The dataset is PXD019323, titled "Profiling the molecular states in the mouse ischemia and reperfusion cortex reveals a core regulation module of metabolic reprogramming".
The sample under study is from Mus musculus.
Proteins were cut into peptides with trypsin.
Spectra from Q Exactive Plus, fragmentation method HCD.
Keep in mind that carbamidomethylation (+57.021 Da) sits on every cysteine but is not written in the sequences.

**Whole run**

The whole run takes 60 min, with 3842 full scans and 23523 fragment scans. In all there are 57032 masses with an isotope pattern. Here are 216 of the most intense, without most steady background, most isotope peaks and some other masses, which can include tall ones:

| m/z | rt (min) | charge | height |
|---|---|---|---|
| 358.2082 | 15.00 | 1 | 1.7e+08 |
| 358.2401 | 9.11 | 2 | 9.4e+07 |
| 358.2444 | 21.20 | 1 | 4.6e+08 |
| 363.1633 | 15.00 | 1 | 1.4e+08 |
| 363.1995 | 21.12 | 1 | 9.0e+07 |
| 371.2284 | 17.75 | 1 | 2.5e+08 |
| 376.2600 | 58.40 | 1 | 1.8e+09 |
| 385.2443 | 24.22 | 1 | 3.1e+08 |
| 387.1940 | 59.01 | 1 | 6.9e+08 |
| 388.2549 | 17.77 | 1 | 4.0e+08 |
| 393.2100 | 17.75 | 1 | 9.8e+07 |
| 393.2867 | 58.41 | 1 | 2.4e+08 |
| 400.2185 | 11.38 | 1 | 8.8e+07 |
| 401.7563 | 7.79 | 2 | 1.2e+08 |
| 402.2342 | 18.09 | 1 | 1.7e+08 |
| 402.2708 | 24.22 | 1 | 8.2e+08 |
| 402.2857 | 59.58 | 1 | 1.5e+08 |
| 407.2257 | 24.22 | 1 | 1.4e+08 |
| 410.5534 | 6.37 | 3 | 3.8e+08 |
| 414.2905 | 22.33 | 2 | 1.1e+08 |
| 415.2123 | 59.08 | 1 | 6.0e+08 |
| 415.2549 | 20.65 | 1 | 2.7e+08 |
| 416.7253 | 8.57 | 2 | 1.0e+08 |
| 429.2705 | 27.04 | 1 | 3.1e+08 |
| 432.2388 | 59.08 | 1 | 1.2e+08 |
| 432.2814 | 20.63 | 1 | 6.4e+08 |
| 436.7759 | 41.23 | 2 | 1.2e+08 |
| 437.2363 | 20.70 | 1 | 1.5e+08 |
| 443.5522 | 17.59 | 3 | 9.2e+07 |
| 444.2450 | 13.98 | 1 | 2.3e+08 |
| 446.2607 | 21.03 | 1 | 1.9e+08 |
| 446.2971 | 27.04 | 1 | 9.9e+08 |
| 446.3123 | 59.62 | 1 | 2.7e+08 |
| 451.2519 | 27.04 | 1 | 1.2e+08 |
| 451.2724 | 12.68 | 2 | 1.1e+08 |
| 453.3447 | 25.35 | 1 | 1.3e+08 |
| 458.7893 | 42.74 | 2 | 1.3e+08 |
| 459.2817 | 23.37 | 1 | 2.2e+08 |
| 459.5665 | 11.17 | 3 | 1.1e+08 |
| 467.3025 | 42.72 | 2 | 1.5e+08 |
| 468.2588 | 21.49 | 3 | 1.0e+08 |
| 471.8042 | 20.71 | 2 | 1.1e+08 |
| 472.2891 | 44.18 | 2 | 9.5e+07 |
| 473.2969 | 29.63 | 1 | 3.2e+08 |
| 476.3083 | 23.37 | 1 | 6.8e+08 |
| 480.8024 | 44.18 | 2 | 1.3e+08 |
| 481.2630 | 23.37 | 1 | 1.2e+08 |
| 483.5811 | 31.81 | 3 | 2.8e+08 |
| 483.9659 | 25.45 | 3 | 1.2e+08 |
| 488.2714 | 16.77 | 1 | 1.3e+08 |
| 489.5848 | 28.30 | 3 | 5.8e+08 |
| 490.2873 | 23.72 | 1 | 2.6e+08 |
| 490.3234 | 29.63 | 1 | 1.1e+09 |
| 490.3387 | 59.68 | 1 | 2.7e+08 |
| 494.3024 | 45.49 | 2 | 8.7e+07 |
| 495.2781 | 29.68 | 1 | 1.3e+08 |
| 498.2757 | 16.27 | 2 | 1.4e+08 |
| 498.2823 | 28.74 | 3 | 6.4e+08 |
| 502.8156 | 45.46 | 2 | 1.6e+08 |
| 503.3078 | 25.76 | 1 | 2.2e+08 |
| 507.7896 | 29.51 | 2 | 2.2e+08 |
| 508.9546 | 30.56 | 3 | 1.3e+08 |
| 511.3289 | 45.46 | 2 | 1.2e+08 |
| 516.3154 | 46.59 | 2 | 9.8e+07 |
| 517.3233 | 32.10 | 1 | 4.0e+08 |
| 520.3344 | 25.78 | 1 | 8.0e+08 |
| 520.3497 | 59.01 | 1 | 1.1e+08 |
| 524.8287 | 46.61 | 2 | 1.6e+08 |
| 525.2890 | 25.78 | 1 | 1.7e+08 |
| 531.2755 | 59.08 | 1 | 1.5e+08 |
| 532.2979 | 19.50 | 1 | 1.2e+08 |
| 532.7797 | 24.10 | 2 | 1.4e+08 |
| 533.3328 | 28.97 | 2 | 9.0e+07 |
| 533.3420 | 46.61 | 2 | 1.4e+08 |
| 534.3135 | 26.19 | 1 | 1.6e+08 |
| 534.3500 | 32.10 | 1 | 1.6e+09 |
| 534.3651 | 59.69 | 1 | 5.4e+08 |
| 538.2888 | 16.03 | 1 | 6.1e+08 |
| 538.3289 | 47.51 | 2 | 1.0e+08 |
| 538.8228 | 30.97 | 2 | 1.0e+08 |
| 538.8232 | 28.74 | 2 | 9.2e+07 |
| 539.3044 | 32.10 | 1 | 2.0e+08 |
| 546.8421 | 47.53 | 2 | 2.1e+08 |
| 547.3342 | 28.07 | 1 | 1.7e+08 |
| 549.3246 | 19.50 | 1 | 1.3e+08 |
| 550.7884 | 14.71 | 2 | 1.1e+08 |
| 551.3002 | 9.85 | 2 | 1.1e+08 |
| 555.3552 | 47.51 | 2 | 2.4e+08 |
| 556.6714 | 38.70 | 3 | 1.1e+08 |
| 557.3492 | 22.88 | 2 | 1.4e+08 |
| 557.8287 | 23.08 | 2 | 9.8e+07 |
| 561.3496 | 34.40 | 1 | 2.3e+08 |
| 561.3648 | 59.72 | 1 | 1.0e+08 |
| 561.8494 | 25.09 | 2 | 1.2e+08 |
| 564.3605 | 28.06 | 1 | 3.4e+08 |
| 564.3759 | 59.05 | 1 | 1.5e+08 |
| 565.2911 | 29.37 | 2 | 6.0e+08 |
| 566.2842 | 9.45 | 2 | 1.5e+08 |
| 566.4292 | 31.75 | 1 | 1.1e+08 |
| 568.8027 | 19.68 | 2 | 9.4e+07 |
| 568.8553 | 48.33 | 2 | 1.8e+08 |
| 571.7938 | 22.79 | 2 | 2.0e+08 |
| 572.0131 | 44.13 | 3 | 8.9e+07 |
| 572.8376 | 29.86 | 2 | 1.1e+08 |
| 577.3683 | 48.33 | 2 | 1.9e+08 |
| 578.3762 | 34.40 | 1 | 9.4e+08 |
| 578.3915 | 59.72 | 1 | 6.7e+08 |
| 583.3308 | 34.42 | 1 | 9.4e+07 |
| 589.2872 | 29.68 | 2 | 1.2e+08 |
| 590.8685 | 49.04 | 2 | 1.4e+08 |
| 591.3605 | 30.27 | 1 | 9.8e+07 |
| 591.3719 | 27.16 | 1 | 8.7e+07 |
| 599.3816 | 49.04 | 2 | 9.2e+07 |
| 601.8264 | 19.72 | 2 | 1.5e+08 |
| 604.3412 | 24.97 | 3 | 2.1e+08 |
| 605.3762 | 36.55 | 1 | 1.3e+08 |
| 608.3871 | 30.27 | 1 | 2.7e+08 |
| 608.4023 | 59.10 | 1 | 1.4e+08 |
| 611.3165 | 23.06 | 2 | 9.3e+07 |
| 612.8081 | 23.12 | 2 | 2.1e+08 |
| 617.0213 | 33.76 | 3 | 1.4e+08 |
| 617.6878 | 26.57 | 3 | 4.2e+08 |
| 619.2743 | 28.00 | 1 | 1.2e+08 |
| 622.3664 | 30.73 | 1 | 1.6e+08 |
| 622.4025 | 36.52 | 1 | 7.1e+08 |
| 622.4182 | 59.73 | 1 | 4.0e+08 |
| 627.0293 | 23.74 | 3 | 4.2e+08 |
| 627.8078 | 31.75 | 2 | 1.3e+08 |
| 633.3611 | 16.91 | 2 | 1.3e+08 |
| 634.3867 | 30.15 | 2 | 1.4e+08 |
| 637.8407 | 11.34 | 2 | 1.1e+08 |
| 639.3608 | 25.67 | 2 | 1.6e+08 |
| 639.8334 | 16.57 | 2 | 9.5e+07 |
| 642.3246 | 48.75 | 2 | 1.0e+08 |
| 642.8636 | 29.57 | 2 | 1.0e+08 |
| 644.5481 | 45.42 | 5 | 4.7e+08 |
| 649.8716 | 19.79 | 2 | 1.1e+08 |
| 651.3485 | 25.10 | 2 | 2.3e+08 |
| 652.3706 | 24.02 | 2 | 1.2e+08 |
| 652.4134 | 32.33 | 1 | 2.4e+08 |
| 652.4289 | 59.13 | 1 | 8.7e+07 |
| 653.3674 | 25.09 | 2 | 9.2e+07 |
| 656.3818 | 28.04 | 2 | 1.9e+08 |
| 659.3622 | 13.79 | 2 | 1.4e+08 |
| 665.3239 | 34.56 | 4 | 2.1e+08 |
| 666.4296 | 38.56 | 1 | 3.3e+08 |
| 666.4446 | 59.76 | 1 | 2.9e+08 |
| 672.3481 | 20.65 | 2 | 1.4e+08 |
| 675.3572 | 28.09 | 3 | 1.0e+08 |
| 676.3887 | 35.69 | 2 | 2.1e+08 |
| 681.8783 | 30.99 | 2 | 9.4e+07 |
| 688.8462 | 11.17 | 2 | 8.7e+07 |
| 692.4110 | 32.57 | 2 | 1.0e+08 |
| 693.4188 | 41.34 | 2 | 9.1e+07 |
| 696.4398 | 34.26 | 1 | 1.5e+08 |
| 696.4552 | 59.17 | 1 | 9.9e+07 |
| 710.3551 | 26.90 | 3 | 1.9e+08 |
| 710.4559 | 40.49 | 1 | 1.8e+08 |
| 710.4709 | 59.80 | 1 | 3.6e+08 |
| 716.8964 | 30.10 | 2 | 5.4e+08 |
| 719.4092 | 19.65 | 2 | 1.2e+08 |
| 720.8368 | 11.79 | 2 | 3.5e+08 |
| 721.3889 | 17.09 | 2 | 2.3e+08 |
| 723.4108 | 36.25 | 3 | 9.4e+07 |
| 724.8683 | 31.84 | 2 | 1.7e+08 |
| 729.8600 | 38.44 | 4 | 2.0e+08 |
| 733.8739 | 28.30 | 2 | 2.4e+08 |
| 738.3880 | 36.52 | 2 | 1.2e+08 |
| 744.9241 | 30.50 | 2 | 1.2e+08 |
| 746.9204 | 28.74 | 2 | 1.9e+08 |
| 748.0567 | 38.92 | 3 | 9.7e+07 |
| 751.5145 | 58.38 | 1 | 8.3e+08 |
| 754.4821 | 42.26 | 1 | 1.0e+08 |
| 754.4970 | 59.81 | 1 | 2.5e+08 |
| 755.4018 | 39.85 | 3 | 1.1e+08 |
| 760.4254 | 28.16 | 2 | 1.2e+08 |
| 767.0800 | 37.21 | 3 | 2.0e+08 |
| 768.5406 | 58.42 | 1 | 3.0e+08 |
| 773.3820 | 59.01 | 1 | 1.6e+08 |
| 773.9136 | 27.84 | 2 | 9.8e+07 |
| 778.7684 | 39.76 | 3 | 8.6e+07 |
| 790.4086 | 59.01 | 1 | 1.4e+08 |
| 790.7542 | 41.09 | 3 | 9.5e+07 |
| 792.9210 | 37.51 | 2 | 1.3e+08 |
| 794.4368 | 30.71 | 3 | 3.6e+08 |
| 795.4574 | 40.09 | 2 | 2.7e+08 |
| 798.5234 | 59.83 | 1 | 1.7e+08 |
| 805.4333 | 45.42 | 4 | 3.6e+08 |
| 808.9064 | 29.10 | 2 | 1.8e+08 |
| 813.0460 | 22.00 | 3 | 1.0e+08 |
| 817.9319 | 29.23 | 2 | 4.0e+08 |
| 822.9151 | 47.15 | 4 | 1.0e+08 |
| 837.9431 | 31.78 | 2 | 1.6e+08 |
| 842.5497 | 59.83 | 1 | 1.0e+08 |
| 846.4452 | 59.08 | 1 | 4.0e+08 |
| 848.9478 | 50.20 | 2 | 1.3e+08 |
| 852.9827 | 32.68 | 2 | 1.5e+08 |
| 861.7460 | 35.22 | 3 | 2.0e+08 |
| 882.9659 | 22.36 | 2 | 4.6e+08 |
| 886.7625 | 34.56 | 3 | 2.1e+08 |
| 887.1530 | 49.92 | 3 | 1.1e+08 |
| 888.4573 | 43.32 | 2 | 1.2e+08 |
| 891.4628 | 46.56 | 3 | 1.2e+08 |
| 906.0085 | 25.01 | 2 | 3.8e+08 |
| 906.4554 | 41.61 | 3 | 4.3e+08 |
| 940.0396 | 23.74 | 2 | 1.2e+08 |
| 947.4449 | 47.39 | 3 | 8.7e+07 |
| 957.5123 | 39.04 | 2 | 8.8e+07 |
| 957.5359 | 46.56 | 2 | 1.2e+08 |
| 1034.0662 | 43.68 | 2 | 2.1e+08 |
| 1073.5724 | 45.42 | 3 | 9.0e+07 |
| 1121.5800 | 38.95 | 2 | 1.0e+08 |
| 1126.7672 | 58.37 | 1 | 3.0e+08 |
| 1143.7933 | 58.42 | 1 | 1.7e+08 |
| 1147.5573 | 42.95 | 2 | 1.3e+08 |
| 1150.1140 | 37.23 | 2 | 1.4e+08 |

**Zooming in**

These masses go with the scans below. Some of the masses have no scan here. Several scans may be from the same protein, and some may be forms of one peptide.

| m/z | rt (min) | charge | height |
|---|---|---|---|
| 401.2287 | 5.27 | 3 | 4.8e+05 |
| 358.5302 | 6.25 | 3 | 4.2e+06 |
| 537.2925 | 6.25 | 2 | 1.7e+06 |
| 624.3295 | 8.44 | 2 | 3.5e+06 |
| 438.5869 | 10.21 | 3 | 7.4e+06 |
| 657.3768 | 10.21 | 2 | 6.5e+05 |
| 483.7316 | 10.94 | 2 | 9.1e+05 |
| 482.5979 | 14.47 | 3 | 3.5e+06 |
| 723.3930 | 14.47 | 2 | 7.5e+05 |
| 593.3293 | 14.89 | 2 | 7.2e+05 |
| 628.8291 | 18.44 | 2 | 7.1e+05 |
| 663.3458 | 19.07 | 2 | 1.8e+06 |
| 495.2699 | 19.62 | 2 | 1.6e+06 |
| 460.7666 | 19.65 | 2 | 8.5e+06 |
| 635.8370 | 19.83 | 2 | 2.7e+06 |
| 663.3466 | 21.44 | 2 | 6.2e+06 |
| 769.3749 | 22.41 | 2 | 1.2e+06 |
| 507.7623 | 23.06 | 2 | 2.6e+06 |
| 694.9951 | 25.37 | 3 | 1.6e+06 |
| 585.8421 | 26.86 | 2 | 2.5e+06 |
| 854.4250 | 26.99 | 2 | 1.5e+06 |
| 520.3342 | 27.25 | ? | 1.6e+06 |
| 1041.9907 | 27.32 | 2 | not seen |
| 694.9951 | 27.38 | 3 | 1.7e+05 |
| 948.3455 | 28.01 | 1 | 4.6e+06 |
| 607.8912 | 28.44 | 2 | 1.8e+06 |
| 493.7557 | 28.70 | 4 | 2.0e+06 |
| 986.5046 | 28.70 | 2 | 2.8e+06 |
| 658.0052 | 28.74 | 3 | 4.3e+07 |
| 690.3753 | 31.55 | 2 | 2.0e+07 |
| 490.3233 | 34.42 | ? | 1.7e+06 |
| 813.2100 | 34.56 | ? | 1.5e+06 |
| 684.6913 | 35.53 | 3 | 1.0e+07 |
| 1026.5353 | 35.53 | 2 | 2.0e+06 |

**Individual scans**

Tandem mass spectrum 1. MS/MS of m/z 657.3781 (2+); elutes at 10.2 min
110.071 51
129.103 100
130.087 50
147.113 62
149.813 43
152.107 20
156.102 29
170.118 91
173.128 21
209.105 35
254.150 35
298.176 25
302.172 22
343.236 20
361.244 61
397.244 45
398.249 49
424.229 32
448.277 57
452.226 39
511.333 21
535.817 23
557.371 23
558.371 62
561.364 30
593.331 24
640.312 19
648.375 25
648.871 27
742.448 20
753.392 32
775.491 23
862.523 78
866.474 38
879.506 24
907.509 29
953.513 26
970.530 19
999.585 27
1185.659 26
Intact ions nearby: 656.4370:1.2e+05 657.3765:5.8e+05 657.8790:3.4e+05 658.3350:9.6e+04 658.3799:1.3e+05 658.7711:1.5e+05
Possible identities:
  KDAHSTLLSK[hydroxyisobutyryl]K | 90%
Protein: Protein NipSnap homolog 1 (Nipsnap1, O55125)
Marked peaks:
Imm-H: 110.071
y(1)-H2O: 129.103
y(1)-NH3: 130.087
y(1): 147.113
internal-AH: 209.105
internal-SK[hydroxyisobutyryl]: 302.172
y(2)-H2O: 343.236
y(2): 361.244
a(4): 424.229
y(3): 448.277
b(4): 452.226
y(9)^2: 535.817
y(4): 561.364
y(10)^2: 593.331
b(6): 640.312
precursor-H2O^2: 648.375
precursor-NH3^2: 648.871
b(7): 753.392
y(6): 775.491
y(7): 862.523
b(8): 866.474
b(9): 953.513
y(8): 999.585
y(10): 1185.659

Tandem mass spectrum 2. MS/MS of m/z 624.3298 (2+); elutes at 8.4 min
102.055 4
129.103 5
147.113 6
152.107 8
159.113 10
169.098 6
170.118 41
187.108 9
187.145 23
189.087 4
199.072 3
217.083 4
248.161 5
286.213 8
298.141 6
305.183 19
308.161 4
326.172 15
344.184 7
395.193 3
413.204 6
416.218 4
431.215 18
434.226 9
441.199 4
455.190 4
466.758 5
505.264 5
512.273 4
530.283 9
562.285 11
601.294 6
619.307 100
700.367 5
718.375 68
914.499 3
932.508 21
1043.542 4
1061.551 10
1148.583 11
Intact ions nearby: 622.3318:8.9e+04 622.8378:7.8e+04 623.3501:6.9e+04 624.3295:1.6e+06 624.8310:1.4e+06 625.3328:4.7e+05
Possible identities:
  VSEK[hydroxyisobutyryl]VGGAEGTK | 90%
Protein: Endophilin-A1 (Sh3gl2, Q62420) (or a close relative)
Marked peaks:
Imm-E: 102.055
y(1)-H2O: 129.103
y(1): 147.113
a(2): 159.113
b(2)-H2O: 169.098
b(2): 187.108
internal-SE-CO: 189.087
internal-SE-H2O: 199.072
internal-SE: 217.083
y(2): 248.161
b(3)-H2O: 298.141
y(3): 305.183
internal-EK[hydroxyisobutyryl]-H2O: 326.172
internal-EK[hydroxyisobutyryl]: 344.184
internal-SEK[hydroxyisobutyryl]-H2O: 413.204
y(4)-H2O: 416.218
internal-SEK[hydroxyisobutyryl]: 431.215
y(4): 434.226
y(9)^2: 466.758
y(5): 505.264
b(4)-H2O: 512.273
b(4): 530.283
y(6): 562.285
y(7)-H2O: 601.294
y(7): 619.307
y(8)-H2O: 700.367
y(8): 718.375
y(9)-H2O: 914.499
y(9): 932.508
y(10)-H2O: 1043.542
y(10): 1061.551
y(11): 1148.583

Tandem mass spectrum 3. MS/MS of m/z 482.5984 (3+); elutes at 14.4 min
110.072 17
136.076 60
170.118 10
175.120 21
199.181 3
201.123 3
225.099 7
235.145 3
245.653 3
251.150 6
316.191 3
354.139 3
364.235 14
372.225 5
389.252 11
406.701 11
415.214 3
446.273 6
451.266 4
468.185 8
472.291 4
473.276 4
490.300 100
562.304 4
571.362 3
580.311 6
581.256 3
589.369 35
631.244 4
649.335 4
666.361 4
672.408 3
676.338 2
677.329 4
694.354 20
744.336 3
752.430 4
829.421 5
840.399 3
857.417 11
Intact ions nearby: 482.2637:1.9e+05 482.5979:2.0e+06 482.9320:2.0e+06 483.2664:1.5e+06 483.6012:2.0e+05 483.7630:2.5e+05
Possible identities:
  LLHSENYVTK[hydroxyisobutyryl]R | 90%
Protein: Calcium-binding protein 39 (Cab39, Q06138)
Marked peaks:
Imm-H: 110.072
Imm-Y: 136.076
y(1): 175.120
a(2): 199.181
internal-VT: 201.123
internal-HS: 225.099
y(3)^2: 245.653
internal-LH: 251.150
internal-HSE: 354.139
b(3): 364.235
y(2)-NH3: 372.225
y(2): 389.252
b(4): 451.266
internal-HSEN: 468.185
y(3)-H2O: 472.291
y(3)-NH3: 473.276
y(3): 490.300
b(5)-H2O: 562.304
y(4)-H2O: 571.362
b(5): 580.311
y(4): 589.369
a(6): 666.361
b(6)-H2O: 676.338
b(6)-NH3: 677.329
b(6): 694.354
y(5): 752.430
a(7): 829.421
b(7)-NH3: 840.399
b(7): 857.417

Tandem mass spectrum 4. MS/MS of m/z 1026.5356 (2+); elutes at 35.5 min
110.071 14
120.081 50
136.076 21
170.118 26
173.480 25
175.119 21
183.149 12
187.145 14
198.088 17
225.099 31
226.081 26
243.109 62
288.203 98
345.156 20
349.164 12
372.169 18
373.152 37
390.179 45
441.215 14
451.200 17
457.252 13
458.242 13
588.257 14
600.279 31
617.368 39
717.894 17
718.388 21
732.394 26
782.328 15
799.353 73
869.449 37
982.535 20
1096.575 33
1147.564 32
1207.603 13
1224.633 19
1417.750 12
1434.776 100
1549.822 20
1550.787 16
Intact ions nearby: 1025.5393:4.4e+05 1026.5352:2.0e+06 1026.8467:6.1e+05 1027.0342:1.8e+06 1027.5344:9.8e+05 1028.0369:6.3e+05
Possible identities:
  QNFIDPLQNLHDK[hydroxyisobutyryl]DLR | 90%
Protein: Endophilin-A1 (Sh3gl2, Q62420)
Marked peaks:
Imm-H: 110.071
Imm-F: 120.081
y(1): 175.119
b(2)-H2O: 225.099
b(2)-NH3: 226.081
b(2): 243.109
y(2): 288.203
b(3)-H2O: 372.169
b(3)-NH3: 373.152
b(3): 390.179
b(5)-H2O: 600.279
y(4): 617.368
y(11)^2: 717.894
y(5): 732.394
y(6): 869.449
y(7): 982.535
y(8): 1096.575
y(9)-NH3: 1207.603
y(9): 1224.633
y(11)-NH3: 1417.750
y(11): 1434.776
y(12): 1549.822

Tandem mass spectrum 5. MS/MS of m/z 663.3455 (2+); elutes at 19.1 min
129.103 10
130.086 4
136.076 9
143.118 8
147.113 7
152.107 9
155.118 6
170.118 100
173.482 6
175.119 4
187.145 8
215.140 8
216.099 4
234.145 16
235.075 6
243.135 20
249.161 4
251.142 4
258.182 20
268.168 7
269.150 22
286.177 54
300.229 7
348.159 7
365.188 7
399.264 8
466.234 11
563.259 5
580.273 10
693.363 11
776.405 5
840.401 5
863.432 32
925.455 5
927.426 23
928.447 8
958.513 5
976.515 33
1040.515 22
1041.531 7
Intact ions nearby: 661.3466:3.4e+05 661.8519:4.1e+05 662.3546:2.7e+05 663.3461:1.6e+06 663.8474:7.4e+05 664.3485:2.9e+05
Possible identities:
  AK[hydroxyisobutyryl]LSM[Oxidation]INTMSK | 90%
Protein: Endophilin-A1 (Sh3gl2, Q62420)
Marked peaks:
y(1)-H2O: 129.103
y(1)-NH3: 130.086
y(1): 147.113
internal-NT: 216.099
y(2): 234.145
internal-SM[Oxidation]: 235.075
a(2): 258.182
b(2)-H2O: 268.168
b(2)-NH3: 269.150
b(2): 286.177
y(3)-NH3: 348.159
y(3): 365.188
b(3): 399.264
y(4): 466.234
y(5)-NH3: 563.259
y(5): 580.273
y(6): 693.363
y(7): 840.401
y(8)-CH4SO: 863.432
y(8): 927.426
y(9)-CH4SO: 976.515
y(9): 1040.515

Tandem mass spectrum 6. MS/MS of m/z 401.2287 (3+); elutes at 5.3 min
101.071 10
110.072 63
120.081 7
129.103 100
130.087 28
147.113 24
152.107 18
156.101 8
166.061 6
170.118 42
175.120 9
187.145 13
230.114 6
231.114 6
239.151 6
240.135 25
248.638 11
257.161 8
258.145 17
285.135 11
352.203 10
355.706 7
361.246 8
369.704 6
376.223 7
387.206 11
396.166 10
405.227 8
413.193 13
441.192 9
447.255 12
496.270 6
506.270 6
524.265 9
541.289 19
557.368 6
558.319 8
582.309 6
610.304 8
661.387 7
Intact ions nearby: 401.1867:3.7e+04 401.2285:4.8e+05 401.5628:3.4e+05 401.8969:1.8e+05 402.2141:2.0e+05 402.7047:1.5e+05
Possible identities:
  KQFHK[hydroxyisobutyryl]ATQK | 90%
Protein: Endophilin-A1 (Sh3gl2, Q62420)
Marked peaks:
Imm-Q: 101.071
Imm-H: 110.072
b(2)-H2O^2: 120.081
y(1)-H2O: 129.103
y(1)-NH3: 130.087
y(1): 147.113
internal-TQ: 230.114
b(2)-H2O: 239.151
b(2)-NH3: 240.135
b(2): 257.161
y(2)-NH3: 258.145
internal-FH: 285.135
b(5)-NH3^2: 369.704
y(3): 376.223
b(3)-NH3: 387.206
internal-QFH: 413.193
y(4): 447.255
b(4)-NH3: 524.265
b(4): 541.289
y(5): 661.387

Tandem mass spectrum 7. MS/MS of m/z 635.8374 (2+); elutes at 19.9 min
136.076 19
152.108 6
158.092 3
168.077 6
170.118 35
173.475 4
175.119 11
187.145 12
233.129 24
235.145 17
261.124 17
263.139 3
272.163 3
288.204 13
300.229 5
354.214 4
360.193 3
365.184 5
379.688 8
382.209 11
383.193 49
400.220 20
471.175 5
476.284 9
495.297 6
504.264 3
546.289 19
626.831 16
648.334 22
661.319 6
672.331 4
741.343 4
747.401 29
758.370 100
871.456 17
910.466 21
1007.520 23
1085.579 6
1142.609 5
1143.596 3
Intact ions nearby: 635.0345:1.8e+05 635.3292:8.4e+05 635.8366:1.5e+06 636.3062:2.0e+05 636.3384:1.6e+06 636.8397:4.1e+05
Possible identities:
  QGK[hydroxyisobutyryl]IPDEELR | 90%
Protein: Endophilin-A1 (Sh3gl2, Q62420) (or a close relative)
Marked peaks:
a(2): 158.092
b(2)-H2O: 168.077
y(1): 175.119
internal-GK[hydroxyisobutyryl]: 272.163
y(2): 288.204
y(6)^2: 379.688
b(3)-H2O: 382.209
b(3)-NH3: 383.193
b(3): 400.220
internal-PDEE: 471.175
b(4)-H2O: 495.297
y(4): 546.289
precursor-H2O^2: 626.831
y(5): 661.319
y(6)-NH3: 741.343
y(6): 758.370
y(7): 871.456
y(8): 1085.579
y(9): 1142.609

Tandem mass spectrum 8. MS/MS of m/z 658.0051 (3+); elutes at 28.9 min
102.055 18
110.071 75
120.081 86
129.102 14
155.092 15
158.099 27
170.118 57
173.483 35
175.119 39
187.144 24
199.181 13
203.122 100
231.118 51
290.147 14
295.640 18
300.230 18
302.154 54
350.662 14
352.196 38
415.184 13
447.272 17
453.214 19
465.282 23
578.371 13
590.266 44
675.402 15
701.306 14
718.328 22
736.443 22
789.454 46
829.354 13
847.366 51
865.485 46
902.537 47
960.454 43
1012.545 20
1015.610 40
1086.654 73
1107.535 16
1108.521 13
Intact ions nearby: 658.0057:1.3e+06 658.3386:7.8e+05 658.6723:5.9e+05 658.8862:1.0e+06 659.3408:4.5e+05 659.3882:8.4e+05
Possible identities:
  HK[hydroxyisobutyryl]LLSAEFLEQHYDR | 90%
Protein: Calcium-binding protein 39 (Cab39, Q06138)
Marked peaks:
Imm-E: 102.055
Imm-H: 110.071
Imm-F: 120.081
y(1): 175.119
y(2): 290.147
y(4)^2: 295.640
y(5)-H2O^2: 350.662
b(2): 352.196
y(6)-H2O^2: 415.184
b(3)-H2O: 447.272
y(3): 453.214
b(3): 465.282
b(4): 578.371
y(4): 590.266
y(5)-NH3: 701.306
y(5): 718.328
b(6): 736.443
y(6)-H2O: 829.354
y(6): 847.366
b(7): 865.485
y(7): 960.454
b(8): 1012.545
y(8): 1107.535

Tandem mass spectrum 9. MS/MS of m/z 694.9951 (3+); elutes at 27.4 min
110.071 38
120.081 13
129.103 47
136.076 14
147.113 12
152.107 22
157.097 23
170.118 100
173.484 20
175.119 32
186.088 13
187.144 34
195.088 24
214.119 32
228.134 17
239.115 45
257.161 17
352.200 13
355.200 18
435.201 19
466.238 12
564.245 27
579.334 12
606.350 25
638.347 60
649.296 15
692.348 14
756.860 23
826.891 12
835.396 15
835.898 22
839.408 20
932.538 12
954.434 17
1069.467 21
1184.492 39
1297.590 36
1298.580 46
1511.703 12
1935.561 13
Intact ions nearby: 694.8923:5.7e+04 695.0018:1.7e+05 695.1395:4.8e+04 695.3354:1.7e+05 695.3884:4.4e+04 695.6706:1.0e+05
Possible identities:
  VGGAEGTK[hydroxyisobutyryl]LDDDFKEMER | 90%
Protein: Endophilin-A1 (Sh3gl2, Q62420)
Marked peaks:
Imm-F: 120.081
a(2): 129.103
b(2): 157.097
y(1): 175.119
internal-GGA: 186.088
b(3): 214.119
y(3): 435.201
y(4): 564.245
y(10)^2: 649.296
y(5): 692.348
y(13)-NH3^2: 826.891
y(13)^2: 835.396
y(13)^2 iso1: 835.898
y(6): 839.408
y(7): 954.434
y(8): 1069.467
y(9): 1184.492
y(10): 1297.590
y(11): 1511.703

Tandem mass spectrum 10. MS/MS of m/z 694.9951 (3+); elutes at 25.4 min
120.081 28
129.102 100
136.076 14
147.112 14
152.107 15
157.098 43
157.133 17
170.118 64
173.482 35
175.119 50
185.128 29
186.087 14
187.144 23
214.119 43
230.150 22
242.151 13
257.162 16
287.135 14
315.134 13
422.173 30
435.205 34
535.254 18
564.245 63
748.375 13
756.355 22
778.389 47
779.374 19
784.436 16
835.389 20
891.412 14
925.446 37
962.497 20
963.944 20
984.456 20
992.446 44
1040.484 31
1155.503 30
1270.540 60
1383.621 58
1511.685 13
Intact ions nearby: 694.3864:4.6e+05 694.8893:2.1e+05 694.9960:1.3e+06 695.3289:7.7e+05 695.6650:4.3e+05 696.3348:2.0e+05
The same precursor as scan 9, but 2 min earlier. A modification may sit on another residue here, which would move the fragments between the two sites. Shared peaks include that scan's b(2), b(3), y(1), y(3), y(4), y(11) and y(13)^2.
Possible identities:
  VGGAEGTKLDDDFK[hydroxyisobutyryl]EMER | 90%
Protein: Endophilin-A1 (Sh3gl2, Q62420)
Marked peaks:
Imm-F: 120.081
a(2): 129.102
b(2): 157.098
y(1): 175.119
internal-GGA: 186.087
b(3): 214.119
internal-TK: 230.150
y(2)-NH3: 287.135
y(3): 435.205
y(4): 564.245
y(11)^2: 756.355
y(5): 778.389
y(13)^2: 835.389
y(14)-NH3^2: 891.412
y(6): 925.446
y(16)^2: 963.944
y(17)^2: 992.446
y(7): 1040.484
y(8): 1155.503
y(9): 1270.540
y(10): 1383.621
y(11): 1511.685

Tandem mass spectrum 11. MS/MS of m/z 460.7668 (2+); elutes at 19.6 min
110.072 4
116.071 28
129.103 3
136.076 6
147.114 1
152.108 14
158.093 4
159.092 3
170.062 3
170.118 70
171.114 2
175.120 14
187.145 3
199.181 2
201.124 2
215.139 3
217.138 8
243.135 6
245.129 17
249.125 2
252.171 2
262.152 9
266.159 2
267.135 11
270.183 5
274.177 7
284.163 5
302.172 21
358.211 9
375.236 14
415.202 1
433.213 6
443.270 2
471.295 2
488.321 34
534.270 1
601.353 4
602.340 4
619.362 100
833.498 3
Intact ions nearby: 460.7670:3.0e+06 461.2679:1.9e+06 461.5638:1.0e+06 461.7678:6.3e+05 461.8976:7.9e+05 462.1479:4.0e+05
Possible identities:
  SK[hydroxyisobutyryl]MLLSR | 90%
Protein: Protein NipSnap homolog 1 (Nipsnap1, O55125)
Marked peaks:
y(1)-NH3: 158.093
y(1): 175.120
internal-LS: 201.124
y(2): 262.152
a(2): 274.177
b(2)-H2O: 284.163
b(2): 302.172
y(3)-NH3: 358.211
y(3): 375.236
b(3)-H2O: 415.202
b(3): 433.213
y(4)-NH3: 471.295
y(4): 488.321
y(5)-H2O: 601.353
y(5)-NH3: 602.340
y(5): 619.362
y(6): 833.498

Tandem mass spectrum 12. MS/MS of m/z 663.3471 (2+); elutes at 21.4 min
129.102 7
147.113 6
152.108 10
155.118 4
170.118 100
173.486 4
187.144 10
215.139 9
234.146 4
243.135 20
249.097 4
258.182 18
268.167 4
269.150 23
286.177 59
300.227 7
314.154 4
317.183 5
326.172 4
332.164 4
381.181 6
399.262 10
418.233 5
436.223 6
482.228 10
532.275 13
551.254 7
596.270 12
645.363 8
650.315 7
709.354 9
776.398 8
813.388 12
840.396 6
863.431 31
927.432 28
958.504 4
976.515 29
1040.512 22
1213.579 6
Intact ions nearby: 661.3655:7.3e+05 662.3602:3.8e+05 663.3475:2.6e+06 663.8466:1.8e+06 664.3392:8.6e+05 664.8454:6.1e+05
Same precursor as scan 5, but 2 min later. A modification may sit on another residue here, which would move the fragments between the two sites. Recurring here: that scan's b(2), b(3), y(1), y(2), y(7), y(8) and y(9).
Possible identities:
  AK[hydroxyisobutyryl]LSMINTM[Oxidation]SK | 90%
Protein: Endophilin-A1 (Sh3gl2, Q62420)
Marked peaks:
y(1)-H2O: 129.102
y(1): 147.113
y(2): 234.146
a(2): 258.182
b(2)-H2O: 268.167
b(2)-NH3: 269.150
b(2): 286.177
internal-LSM-H2O: 314.154
y(3)-CH4SO: 317.183
internal-LSM: 332.164
y(3): 381.181
b(3): 399.262
y(4)-CH4SO: 418.233
y(4): 482.228
y(5)-CH4SO: 532.275
y(5): 596.270
y(6): 709.354
y(7)-CH4SO: 776.398
y(7): 840.396
y(8)-CH4SO: 863.431
y(8): 927.432
y(9)-CH4SO: 976.515
y(9): 1040.512

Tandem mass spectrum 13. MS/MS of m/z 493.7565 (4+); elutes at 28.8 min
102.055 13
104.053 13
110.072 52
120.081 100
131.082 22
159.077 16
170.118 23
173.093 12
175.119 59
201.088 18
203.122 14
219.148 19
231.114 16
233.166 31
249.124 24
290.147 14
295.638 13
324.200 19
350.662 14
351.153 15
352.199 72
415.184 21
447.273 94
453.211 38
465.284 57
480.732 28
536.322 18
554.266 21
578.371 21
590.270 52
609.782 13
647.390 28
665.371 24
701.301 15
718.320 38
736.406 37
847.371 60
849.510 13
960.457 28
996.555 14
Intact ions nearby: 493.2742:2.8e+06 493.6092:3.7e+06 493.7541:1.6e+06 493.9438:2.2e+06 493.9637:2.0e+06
The same neutral mass as scan 8, in a different charge state and at about the same time. Shared peaks include that scan's b(4), y(1), y(2), y(3), y(4), y(4)^2, y(6) and y(7).
Possible identities:
  HK[hydroxyisobutyryl]LLSAEFLEQHYDR | 90%
Protein: Calcium-binding protein 39 (Cab39, Q06138)
Marked peaks:
Imm-E: 102.055
Imm-H: 110.072
Imm-F: 120.081
internal-SA-CO: 131.082
internal-SA: 159.077
internal-AE-CO: 173.093
y(1): 175.119
internal-AE: 201.088
y(2): 290.147
y(4)^2: 295.638
a(2): 324.200
y(5)-H2O^2: 350.662
y(5)-NH3^2: 351.153
b(2): 352.199
y(6)-H2O^2: 415.184
b(3)-H2O: 447.273
y(3): 453.211
b(3): 465.284
y(7)^2: 480.732
y(8)^2: 554.266
b(4): 578.371
y(4): 590.270
y(9)-H2O^2: 609.782
b(5)-H2O: 647.390
y(5)-NH3: 701.301
y(6): 847.371
y(7): 960.457

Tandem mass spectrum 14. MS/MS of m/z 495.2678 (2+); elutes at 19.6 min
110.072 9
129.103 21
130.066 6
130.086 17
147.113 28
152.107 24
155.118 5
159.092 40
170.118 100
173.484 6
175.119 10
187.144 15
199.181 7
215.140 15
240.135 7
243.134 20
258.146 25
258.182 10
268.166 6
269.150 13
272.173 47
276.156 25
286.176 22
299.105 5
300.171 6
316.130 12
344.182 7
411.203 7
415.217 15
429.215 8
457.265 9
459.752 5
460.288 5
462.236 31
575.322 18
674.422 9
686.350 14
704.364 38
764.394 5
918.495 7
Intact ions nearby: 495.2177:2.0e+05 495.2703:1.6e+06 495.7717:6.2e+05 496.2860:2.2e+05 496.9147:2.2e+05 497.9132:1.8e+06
Possible identities:
  AK[hydroxyisobutyryl]ELWEK | 90%
Protein: Peroxiredoxin-like 2A (Prxl2a, Q9CYH2)
Marked peaks:
y(1)-H2O: 129.103
y(1)-NH3: 130.086
y(1): 147.113
Imm-W: 159.092
internal-EL-CO: 215.140
internal-EL: 243.134
y(2)-H2O: 258.146
a(2): 258.182
b(2)-H2O: 268.166
b(2)-NH3: 269.150
y(2): 276.156
b(2): 286.176
internal-LW: 300.171
internal-WE: 316.130
internal-K[hydroxyisobutyryl]E: 344.182
internal-ELW-H2O: 411.203
b(3): 415.217
internal-ELW: 429.215
internal-K[hydroxyisobutyryl]EL: 457.265
y(6)^2: 459.752
y(3): 462.236
y(4): 575.322
y(5)-H2O: 686.350
y(5): 704.364
y(6): 918.495

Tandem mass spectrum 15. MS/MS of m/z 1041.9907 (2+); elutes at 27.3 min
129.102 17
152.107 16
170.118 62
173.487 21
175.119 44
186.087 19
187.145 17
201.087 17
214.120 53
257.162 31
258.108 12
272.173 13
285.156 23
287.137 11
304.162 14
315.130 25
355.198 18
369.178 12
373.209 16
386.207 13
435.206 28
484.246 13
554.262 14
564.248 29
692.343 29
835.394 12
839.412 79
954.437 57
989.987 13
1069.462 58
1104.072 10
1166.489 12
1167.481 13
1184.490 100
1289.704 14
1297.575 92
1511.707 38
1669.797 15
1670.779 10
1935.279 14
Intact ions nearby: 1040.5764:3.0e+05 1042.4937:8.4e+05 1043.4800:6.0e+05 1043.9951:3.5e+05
Same neutral mass as scan 9, at another charge and at about the same time. Recurring here: that scan's y(5), y(6), y(7), y(8), y(9), y(10), y(11) and y(13)^2.
Possible identities:
  VGGAEGTK[hydroxyisobutyryl]LDDDFKEMER | 90%
Protein: Endophilin-A1 (Sh3gl2, Q62420)
Marked peaks:
a(2): 129.102
y(1): 175.119
internal-GGA: 186.087
internal-AE: 201.087
b(3): 214.120
a(4): 257.162
internal-GAE: 258.108
b(4): 285.156
y(2)-NH3: 287.137
y(2): 304.162
internal-GGAE: 315.130
internal-GTK[hydroxyisobutyryl]-H2O: 355.198
internal-GTK[hydroxyisobutyryl]: 373.209
y(3): 435.206
b(7)-H2O: 554.262
y(4): 564.248
y(5): 692.343
y(13)^2: 835.394
y(6): 839.412
y(7): 954.437
y(8): 1069.462
y(9)-H2O: 1166.489
y(9): 1184.490
y(10): 1297.575
y(11): 1511.707
y(13): 1669.797

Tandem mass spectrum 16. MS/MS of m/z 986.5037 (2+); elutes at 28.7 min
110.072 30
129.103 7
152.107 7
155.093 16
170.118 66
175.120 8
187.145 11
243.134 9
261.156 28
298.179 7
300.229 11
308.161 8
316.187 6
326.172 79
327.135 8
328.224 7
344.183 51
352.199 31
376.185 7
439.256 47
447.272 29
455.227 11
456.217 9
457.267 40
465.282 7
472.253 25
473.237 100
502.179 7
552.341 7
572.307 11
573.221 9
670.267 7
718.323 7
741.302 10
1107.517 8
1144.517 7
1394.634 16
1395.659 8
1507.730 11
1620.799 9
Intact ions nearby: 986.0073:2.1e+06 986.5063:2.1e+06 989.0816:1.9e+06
Possible identities:
  HK[hydroxyisobutyryl]LLSAEFLEQHYDR | 40%
  something unlisted | 60%
Protein: Calcium-binding protein 39 (Cab39, Q06138), if the peptide is right
Marked peaks:
Imm-H: 110.072
y(1): 175.120
b(2): 352.199
b(3)-H2O: 447.272
b(3): 465.282
y(5): 718.323
y(8): 1107.517
y(11): 1394.634
y(12): 1507.730
y(13): 1620.799

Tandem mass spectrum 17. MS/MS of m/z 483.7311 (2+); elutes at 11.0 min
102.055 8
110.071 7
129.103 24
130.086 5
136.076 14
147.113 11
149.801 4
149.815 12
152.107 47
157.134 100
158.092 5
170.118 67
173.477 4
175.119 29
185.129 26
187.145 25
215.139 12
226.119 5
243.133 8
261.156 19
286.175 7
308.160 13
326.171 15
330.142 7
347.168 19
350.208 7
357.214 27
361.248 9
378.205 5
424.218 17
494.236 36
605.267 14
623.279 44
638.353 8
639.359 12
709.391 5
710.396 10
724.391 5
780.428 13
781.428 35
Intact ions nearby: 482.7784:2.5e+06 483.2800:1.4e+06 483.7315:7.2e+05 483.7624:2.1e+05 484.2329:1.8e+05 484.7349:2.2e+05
Possible identities:
  EK[hydroxyisobutyryl]EFGDR | 90%
Protein: Peroxiredoxin-like 2A (Prxl2a, Q9CYH2)
Marked peaks:
a(1): 102.055
y(1)-NH3: 158.092
y(1): 175.119
b(2)-H2O: 326.171
y(3)-NH3: 330.142
y(3): 347.168
y(4): 494.236
y(5)-H2O: 605.267
y(5): 623.279

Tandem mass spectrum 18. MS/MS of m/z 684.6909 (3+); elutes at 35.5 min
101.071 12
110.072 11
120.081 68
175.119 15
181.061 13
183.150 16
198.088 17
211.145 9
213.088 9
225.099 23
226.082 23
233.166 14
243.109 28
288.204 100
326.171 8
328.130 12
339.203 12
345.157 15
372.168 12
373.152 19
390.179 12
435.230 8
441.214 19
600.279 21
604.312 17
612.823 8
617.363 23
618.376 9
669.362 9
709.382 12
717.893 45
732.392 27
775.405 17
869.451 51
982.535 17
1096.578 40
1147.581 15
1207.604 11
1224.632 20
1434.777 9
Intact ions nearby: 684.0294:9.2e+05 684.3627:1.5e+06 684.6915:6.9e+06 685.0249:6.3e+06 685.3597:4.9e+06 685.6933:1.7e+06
The same neutral mass as scan 4, in a different charge state and at about the same time. The peaks in common include that scan's y(4), y(5), y(6), y(7), y(8), y(9), y(11) and y(11)^2.
Possible identities:
  QNFIDPLQNLHDK[hydroxyisobutyryl]DLR | 90%
Protein: Endophilin-A1 (Sh3gl2, Q62420)
Marked peaks:
a(1): 101.071
Imm-H: 110.072
Imm-F: 120.081
y(1): 175.119
internal-PL-CO: 183.150
internal-PL: 211.145
internal-DP: 213.088
b(2)-H2O: 225.099
b(2)-NH3: 226.082
b(2): 243.109
y(2): 288.204
internal-IDP: 326.171
internal-PLQ: 339.203
b(3)-H2O: 372.168
b(3)-NH3: 373.152
b(3): 390.179
y(6)^2: 435.230
b(5)-H2O: 600.279
y(9)-NH3^2: 604.312
y(9)^2: 612.823
y(4): 617.363
y(10)^2: 669.362
y(11)-NH3^2: 709.382
y(11)^2: 717.893
y(5): 732.392
y(12)^2: 775.405
y(6): 869.451
y(7): 982.535
y(8): 1096.578
y(9)-NH3: 1207.604
y(9): 1224.632
y(11): 1434.777

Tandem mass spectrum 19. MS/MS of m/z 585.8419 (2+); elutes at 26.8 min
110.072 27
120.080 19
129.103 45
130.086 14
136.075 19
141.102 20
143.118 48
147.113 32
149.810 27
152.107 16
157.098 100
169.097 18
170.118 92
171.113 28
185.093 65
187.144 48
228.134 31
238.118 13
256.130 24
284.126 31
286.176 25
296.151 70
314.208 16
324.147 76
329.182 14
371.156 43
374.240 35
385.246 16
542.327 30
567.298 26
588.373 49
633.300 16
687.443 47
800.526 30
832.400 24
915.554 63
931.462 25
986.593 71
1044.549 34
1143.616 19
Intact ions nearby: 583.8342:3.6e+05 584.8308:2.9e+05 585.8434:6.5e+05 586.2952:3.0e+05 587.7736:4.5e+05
Possible identities:
  SPADIVK[hydroxyisobutyryl]NLK | 90%
Protein: Calcium-binding protein 39 (Cab39, Q06138)
Marked peaks:
y(1)-H2O: 129.103
y(1)-NH3: 130.086
internal-PA-CO: 141.102
y(1): 147.113
a(2): 157.098
internal-PA: 169.097
b(2): 185.093
a(3): 228.134
b(3)-H2O: 238.118
b(3): 256.130
internal-PAD: 284.126
internal-VK[hydroxyisobutyryl]: 314.208
internal-K[hydroxyisobutyryl]N: 329.182
b(4): 371.156
y(3): 374.240
y(9)^2: 542.327
y(4): 588.373
y(5): 687.443
y(6): 800.526
y(7): 915.554
y(8): 986.593

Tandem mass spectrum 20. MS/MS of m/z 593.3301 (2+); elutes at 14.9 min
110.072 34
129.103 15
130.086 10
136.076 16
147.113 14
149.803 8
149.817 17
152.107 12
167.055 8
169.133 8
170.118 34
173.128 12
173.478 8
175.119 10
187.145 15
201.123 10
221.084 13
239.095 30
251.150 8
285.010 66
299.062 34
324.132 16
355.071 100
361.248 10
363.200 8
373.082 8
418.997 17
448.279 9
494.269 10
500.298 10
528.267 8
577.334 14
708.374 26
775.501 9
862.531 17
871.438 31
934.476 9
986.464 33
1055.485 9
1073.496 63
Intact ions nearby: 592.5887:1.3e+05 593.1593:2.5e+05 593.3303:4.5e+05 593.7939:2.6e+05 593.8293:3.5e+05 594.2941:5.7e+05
Compared with scan 1, the neutral mass is about 128.10 Da lighter. The peaks in common include that scan's y(1), y(2), y(3), y(6) and y(7). Shifted by that mass: scan 1's b(4) to 324.132 (b(3) here).
Possible identities:
  DAHSTLLSK[hydroxyisobutyryl]K | 90%
Protein: Protein NipSnap homolog 1 (Nipsnap1, O55125)
Marked peaks:
Imm-H: 110.072
y(1)-H2O: 129.103
y(1)-NH3: 130.086
y(1): 147.113
b(3): 324.132
y(2): 361.248
y(3): 448.279
y(8)^2: 500.298
y(6): 775.501
y(7): 862.531

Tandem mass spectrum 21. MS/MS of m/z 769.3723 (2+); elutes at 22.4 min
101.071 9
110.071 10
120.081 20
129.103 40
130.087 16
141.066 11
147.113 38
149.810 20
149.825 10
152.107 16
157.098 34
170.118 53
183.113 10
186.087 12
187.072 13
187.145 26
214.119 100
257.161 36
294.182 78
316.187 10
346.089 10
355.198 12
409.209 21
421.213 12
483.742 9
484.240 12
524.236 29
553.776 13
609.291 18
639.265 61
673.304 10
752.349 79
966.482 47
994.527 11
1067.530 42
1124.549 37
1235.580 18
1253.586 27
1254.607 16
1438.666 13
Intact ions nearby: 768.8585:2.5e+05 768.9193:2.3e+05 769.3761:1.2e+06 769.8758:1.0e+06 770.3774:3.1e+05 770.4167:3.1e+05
Compared with scan 9, this peptide measures about 545.23 Da lighter. The peaks in common include scan 9's b(2) and b(3). Shifted by that mass: scan 9's y(5) to 147.113 (y(1) here), y(6) to 294.182 (y(2) here), y(7) to 409.209 (y(3) here), y(8) to 524.236 (y(4) here), y(9) to 639.265 (y(5) here).
Possible identities:
  VGGAEGTK[hydroxyisobutyryl]LDDDFK | 90%
Protein: Endophilin-A1 (Sh3gl2, Q62420) (or a close relative)
Marked peaks:
Imm-F: 120.081
a(2): 129.103
y(1)-NH3: 130.087
y(1): 147.113
b(2): 157.098
internal-GGA: 186.087
internal-EG: 187.072
b(3): 214.119
y(2): 294.182
internal-TK[hydroxyisobutyryl]: 316.187
internal-DDD: 346.089
y(3): 409.209
y(7)^2: 483.742
y(4): 524.236
y(9)-H2O^2: 553.776
y(5): 639.265
y(6): 752.349
y(7): 966.482
y(8): 1067.530
y(9): 1124.549
y(10)-H2O: 1235.580
y(10): 1253.586
y(13): 1438.666

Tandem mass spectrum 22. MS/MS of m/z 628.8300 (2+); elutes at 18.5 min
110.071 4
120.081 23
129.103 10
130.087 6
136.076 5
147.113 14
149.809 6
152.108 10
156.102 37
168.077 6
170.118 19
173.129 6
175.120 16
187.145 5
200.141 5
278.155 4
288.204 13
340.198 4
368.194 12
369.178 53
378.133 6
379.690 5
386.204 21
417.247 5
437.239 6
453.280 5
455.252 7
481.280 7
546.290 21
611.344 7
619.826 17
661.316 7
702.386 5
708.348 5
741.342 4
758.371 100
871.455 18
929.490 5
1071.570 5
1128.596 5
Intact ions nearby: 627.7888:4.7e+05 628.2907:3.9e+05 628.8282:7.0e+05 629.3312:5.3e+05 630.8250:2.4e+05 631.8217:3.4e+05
Relative to scan 7, this peptide measures about 14.01 Da lighter. Shared peaks include scan 7's y(1), y(2), y(4), y(5), y(6), y(6)^2 and y(7). Moved by the same mass: that scan's b(3) to 386.204, y(8) to 1071.570, y(9) to 1128.596.
Possible identities:
  QGK[Lactyl]IPDEELR | 90%
Protein: Endophilin-A1 (Sh3gl2, Q62420) (or a close relative)
Marked peaks:
b(2)-H2O: 168.077
y(1): 175.120
y(2): 288.204
b(3)-H2O: 368.194
b(3)-NH3: 369.178
y(6)^2: 379.690
b(3): 386.204
y(3): 417.247
b(4)-H2O: 481.280
y(4): 546.290
precursor-H2O^2: 619.826
y(5): 661.316
y(6)-NH3: 741.342
y(6): 758.371
y(7): 871.455
y(8): 1071.570
y(9): 1128.596

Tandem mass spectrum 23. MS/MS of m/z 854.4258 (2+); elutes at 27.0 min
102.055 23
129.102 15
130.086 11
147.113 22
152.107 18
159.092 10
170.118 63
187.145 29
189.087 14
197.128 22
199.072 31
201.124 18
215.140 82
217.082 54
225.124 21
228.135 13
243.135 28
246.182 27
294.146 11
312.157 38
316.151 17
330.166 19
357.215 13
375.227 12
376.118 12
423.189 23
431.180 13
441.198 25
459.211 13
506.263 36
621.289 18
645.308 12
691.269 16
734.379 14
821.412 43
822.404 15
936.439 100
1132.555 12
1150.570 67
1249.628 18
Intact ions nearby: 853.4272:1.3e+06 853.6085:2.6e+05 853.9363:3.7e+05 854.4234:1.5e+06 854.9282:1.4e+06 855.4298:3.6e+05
Possible identities:
  ELSEVK[hydroxyisobutyryl]DSLDMEVK | 90%
Protein: Endophilin-A1 (Sh3gl2, Q62420)
Marked peaks:
a(1): 102.055
y(1)-H2O: 129.102
y(1)-NH3: 130.086
y(1): 147.113
internal-SE-CO: 189.087
internal-SE-H2O: 199.072
internal-LS: 201.124
a(2): 215.140
internal-SE: 217.082
b(2)-H2O: 225.124
b(2): 243.135
y(2): 246.182
b(3)-H2O: 312.157
internal-SEV: 316.151
b(3): 330.166
y(3)-H2O: 357.215
y(3): 375.227
internal-DME: 376.118
internal-DSLD: 431.180
b(4)-H2O: 441.198
b(4): 459.211
y(4): 506.263
y(5): 621.289
y(6): 734.379
y(7): 821.412
y(8): 936.439
y(9)-H2O: 1132.555
y(9): 1150.570
y(10): 1249.628

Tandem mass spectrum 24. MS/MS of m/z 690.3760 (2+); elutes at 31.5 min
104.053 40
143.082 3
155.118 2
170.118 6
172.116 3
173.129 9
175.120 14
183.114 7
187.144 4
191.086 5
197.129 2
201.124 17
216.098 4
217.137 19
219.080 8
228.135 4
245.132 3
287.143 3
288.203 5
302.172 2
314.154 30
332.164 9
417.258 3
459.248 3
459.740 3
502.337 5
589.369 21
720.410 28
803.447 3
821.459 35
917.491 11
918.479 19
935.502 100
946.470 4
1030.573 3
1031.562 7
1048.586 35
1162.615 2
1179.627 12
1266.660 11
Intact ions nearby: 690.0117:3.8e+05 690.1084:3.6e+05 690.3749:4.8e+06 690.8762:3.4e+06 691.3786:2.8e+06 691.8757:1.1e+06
Possible identities:
  LSMINTMSK[hydroxyisobutyryl]IR | 90%
Protein: Endophilin-A1 (Sh3gl2, Q62420)
Marked peaks:
Imm-M: 104.053
a(2): 173.129
y(1): 175.120
b(2)-H2O: 183.114
internal-SM-CO: 191.086
b(2): 201.124
internal-NT: 216.098
internal-MI-CO: 217.137
internal-SM: 219.080
internal-IN: 228.135
internal-MI: 245.132
y(2): 288.203
internal-SK[hydroxyisobutyryl]: 302.172
b(3)-H2O: 314.154
b(3): 332.164
y(7)-H2O^2: 459.248
y(7)-NH3^2: 459.740
y(3): 502.337
y(4): 589.369
y(5): 720.410
y(6)-H2O: 803.447
y(6): 821.459
y(7)-H2O: 917.491
y(7)-NH3: 918.479
y(7): 935.502
y(8)-H2O: 1030.573
y(8)-NH3: 1031.562
y(8): 1048.586
y(9): 1179.627
y(10): 1266.660

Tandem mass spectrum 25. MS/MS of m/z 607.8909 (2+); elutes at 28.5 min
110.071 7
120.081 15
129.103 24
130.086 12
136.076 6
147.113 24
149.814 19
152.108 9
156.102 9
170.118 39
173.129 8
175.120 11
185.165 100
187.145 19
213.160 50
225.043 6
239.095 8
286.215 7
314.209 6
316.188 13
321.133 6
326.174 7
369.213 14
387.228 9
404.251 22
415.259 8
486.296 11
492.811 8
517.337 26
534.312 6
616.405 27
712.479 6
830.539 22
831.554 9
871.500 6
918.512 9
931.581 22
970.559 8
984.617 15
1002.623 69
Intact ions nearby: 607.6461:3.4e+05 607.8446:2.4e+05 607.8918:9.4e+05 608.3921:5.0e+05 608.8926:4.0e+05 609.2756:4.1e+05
Possible identities:
  VIATK[hydroxyisobutyryl]VLGTVK | 45%
  VLATK[hydroxyisobutyryl]VLGTVK | 45%
These differ only by I and L, which have the same mass.
Protein: Y-box-binding protein 1 (Ybx1, P62960) (or a close relative)
Marked peaks (first sequence):
y(1)-H2O: 129.103
y(1)-NH3: 130.086
y(1): 147.113
a(2): 185.165
b(2): 213.160
internal-K[hydroxyisobutyryl]V-CO: 286.215
internal-K[hydroxyisobutyryl]V: 314.209
internal-TK[hydroxyisobutyryl]: 316.188
y(4)-NH3: 387.228
y(4): 404.251
internal-TK[hydroxyisobutyryl]V: 415.259
internal-ATK[hydroxyisobutyryl]V: 486.296
y(9)-H2O^2: 492.811
y(5): 517.337
y(6): 616.405
y(7): 830.539
y(8): 931.581
y(9)-H2O: 984.617
y(9): 1002.623

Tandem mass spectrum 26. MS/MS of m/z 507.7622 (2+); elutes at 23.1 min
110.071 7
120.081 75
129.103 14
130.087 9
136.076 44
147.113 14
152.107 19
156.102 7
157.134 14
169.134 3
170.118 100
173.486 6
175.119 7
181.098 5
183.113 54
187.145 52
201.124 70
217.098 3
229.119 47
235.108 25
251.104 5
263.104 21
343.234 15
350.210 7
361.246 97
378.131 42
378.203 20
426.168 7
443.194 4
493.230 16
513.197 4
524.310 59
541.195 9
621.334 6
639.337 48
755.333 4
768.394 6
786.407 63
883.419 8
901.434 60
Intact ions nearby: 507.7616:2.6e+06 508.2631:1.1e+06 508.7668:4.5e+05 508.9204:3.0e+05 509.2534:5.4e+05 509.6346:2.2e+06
Possible identities:
  LDFDYK[hydroxyisobutyryl]K | 90%
Protein: Endophilin-A1 (Sh3gl2, Q62420) (or a close relative)
Marked peaks:
Imm-F: 120.081
y(1)-H2O: 129.103
y(1)-NH3: 130.087
Imm-Y: 136.076
y(1): 147.113
a(2): 201.124
b(2): 229.119
internal-DF-CO: 235.108
internal-DF: 263.104
y(2)-H2O: 343.234
internal-YK[hydroxyisobutyryl]-CO: 350.210
y(2): 361.246
internal-DFD: 378.131
internal-YK[hydroxyisobutyryl]: 378.203
internal-FDY: 426.168
internal-DYK[hydroxyisobutyryl]: 493.230
y(3): 524.310
internal-DFDY: 541.195
y(4): 639.337
y(5)-H2O: 768.394
y(5): 786.407
y(6)-H2O: 883.419
y(6): 901.434

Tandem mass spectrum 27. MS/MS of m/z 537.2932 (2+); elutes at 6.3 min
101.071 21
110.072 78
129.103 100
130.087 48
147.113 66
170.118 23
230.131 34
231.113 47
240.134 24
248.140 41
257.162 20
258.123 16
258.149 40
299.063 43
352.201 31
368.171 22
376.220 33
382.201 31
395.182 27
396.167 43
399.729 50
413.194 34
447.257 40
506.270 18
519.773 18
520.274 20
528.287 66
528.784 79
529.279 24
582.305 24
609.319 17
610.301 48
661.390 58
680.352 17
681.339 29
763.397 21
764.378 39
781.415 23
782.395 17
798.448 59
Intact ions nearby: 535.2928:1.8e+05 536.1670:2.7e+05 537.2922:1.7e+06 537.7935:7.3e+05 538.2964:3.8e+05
Compared with scan 6, this peptide measures about 128.09 Da lighter. Shared peaks include scan 6's y(1), y(3), y(4) and y(5). Shifted by that mass: that scan's b(4) to 413.194 (b(3) here).
Possible identities:
  QFHK[hydroxyisobutyryl]ATQK | 90%
Protein: Endophilin-A1 (Sh3gl2, Q62420)
Marked peaks:
a(1): 101.071
Imm-H: 110.072
y(1)-H2O: 129.103
y(1)-NH3: 130.087
y(1): 147.113
a(2): 248.140
y(2)-H2O: 257.162
b(2)-H2O: 258.123
internal-HK[hydroxyisobutyryl]: 352.201
y(3): 376.220
b(3)-H2O: 395.182
b(3)-NH3: 396.167
y(6)^2: 399.729
b(3): 413.194
y(4): 447.257
precursor-H2O^2: 528.287
precursor-NH3^2: 528.784
b(4)-H2O: 609.319
b(4)-NH3: 610.301
y(5): 661.390
b(5)-H2O: 680.352
b(5)-NH3: 681.339
y(6)-NH3: 781.415
y(6): 798.448

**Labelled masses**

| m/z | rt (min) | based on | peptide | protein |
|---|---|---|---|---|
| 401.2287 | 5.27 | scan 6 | KQFHK[hydroxyisobutyryl]ATQK | Sh3gl2 |
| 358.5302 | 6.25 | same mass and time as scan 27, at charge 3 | QFHK[hydroxyisobutyryl]ATQK | Sh3gl2 |
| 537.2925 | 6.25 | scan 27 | QFHK[hydroxyisobutyryl]ATQK | Sh3gl2 |
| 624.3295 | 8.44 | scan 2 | VSEK[hydroxyisobutyryl]VGGAEGTK | Sh3gl2 (or a close relative) |
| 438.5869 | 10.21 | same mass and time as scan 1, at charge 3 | KDAHSTLLSK[hydroxyisobutyryl]K | Nipsnap1 |
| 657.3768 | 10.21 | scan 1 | KDAHSTLLSK[hydroxyisobutyryl]K | Nipsnap1 |
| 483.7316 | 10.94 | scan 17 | EK[hydroxyisobutyryl]EFGDR | Prxl2a |
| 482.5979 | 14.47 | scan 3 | LLHSENYVTK[hydroxyisobutyryl]R | Cab39 |
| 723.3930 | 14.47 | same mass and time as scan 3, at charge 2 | LLHSENYVTK[hydroxyisobutyryl]R | Cab39 |
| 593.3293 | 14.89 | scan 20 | DAHSTLLSK[hydroxyisobutyryl]K | Nipsnap1 |
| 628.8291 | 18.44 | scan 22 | QGK[Lactyl]IPDEELR | Sh3gl2 (or a close relative) |
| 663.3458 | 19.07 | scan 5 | AK[hydroxyisobutyryl]LSM[Oxidation]INTMSK | Sh3gl2 |
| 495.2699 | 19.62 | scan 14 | AK[hydroxyisobutyryl]ELWEK | Prxl2a |
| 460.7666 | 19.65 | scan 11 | SK[hydroxyisobutyryl]MLLSR | Nipsnap1 |
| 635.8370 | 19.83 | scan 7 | QGK[hydroxyisobutyryl]IPDEELR | Sh3gl2 (or a close relative) |
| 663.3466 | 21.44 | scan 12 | AK[hydroxyisobutyryl]LSMINTM[Oxidation]SK | Sh3gl2 |
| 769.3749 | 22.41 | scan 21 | VGGAEGTK[hydroxyisobutyryl]LDDDFK | Sh3gl2 (or a close relative) |
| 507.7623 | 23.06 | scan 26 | LDFDYK[hydroxyisobutyryl]K | Sh3gl2 (or a close relative) |
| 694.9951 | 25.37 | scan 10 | VGGAEGTKLDDDFK[hydroxyisobutyryl]EMER | Sh3gl2 |
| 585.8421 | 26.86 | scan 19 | SPADIVK[hydroxyisobutyryl]NLK | Cab39 |
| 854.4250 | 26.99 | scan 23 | ELSEVK[hydroxyisobutyryl]DSLDMEVK | Sh3gl2 |
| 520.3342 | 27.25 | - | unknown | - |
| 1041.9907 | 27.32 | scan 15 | VGGAEGTK[hydroxyisobutyryl]LDDDFKEMER | Sh3gl2 |
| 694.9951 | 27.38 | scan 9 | VGGAEGTK[hydroxyisobutyryl]LDDDFKEMER | Sh3gl2 |
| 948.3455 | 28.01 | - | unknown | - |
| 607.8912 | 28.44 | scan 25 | VIATK[hydroxyisobutyryl]VLGTVK (I or L uncertain) | Ybx1 (or a close relative) |
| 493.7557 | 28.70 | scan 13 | HK[hydroxyisobutyryl]LLSAEFLEQHYDR | Cab39 |
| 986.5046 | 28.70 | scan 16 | HK[hydroxyisobutyryl]LLSAEFLEQHYDR (only a guess) | Cab39, if the peptide is right |
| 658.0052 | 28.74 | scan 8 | HK[hydroxyisobutyryl]LLSAEFLEQHYDR | Cab39 |
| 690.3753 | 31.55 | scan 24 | LSMINTMSK[hydroxyisobutyryl]IR | Sh3gl2 |
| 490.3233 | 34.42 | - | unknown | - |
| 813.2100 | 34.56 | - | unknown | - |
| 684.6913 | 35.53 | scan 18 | QNFIDPLQNLHDK[hydroxyisobutyryl]DLR | Sh3gl2 |
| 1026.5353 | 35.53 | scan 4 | QNFIDPLQNLHDK[hydroxyisobutyryl]DLR | Sh3gl2 |

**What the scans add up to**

- Scans 1, 11 and 20: 3 peptides of Protein NipSnap homolog 1 (Nipsnap1, O55125). These scans cover residues 56-66 and 156-162 of its 284 residues.
- Scans 2, 4, 5, 6, 7, 9, 10, 12, 15, 18, 21, 22, 23, 24, 26 and 27: 11 peptides of Endophilin-A1 (Sh3gl2, Q62420). These scans cover residues 8-38, 66-78, 123-152, 166-172 and 175-184 of its 352 residues. 4 of the peptides could also come from a close relative.
- Scans 3, 8, 13 and 19: 3 peptides of Calcium-binding protein 39 (Cab39, Q06138). These scans cover residues 11-20, 195-209 and 217-227 of its 341 residues. Scan 16 may belong here too.
- Scans 14 and 17: 2 peptides of Peroxiredoxin-like 2A (Prxl2a, Q9CYH2). These scans cover residues 55-61 and 189-195 of its 218 residues.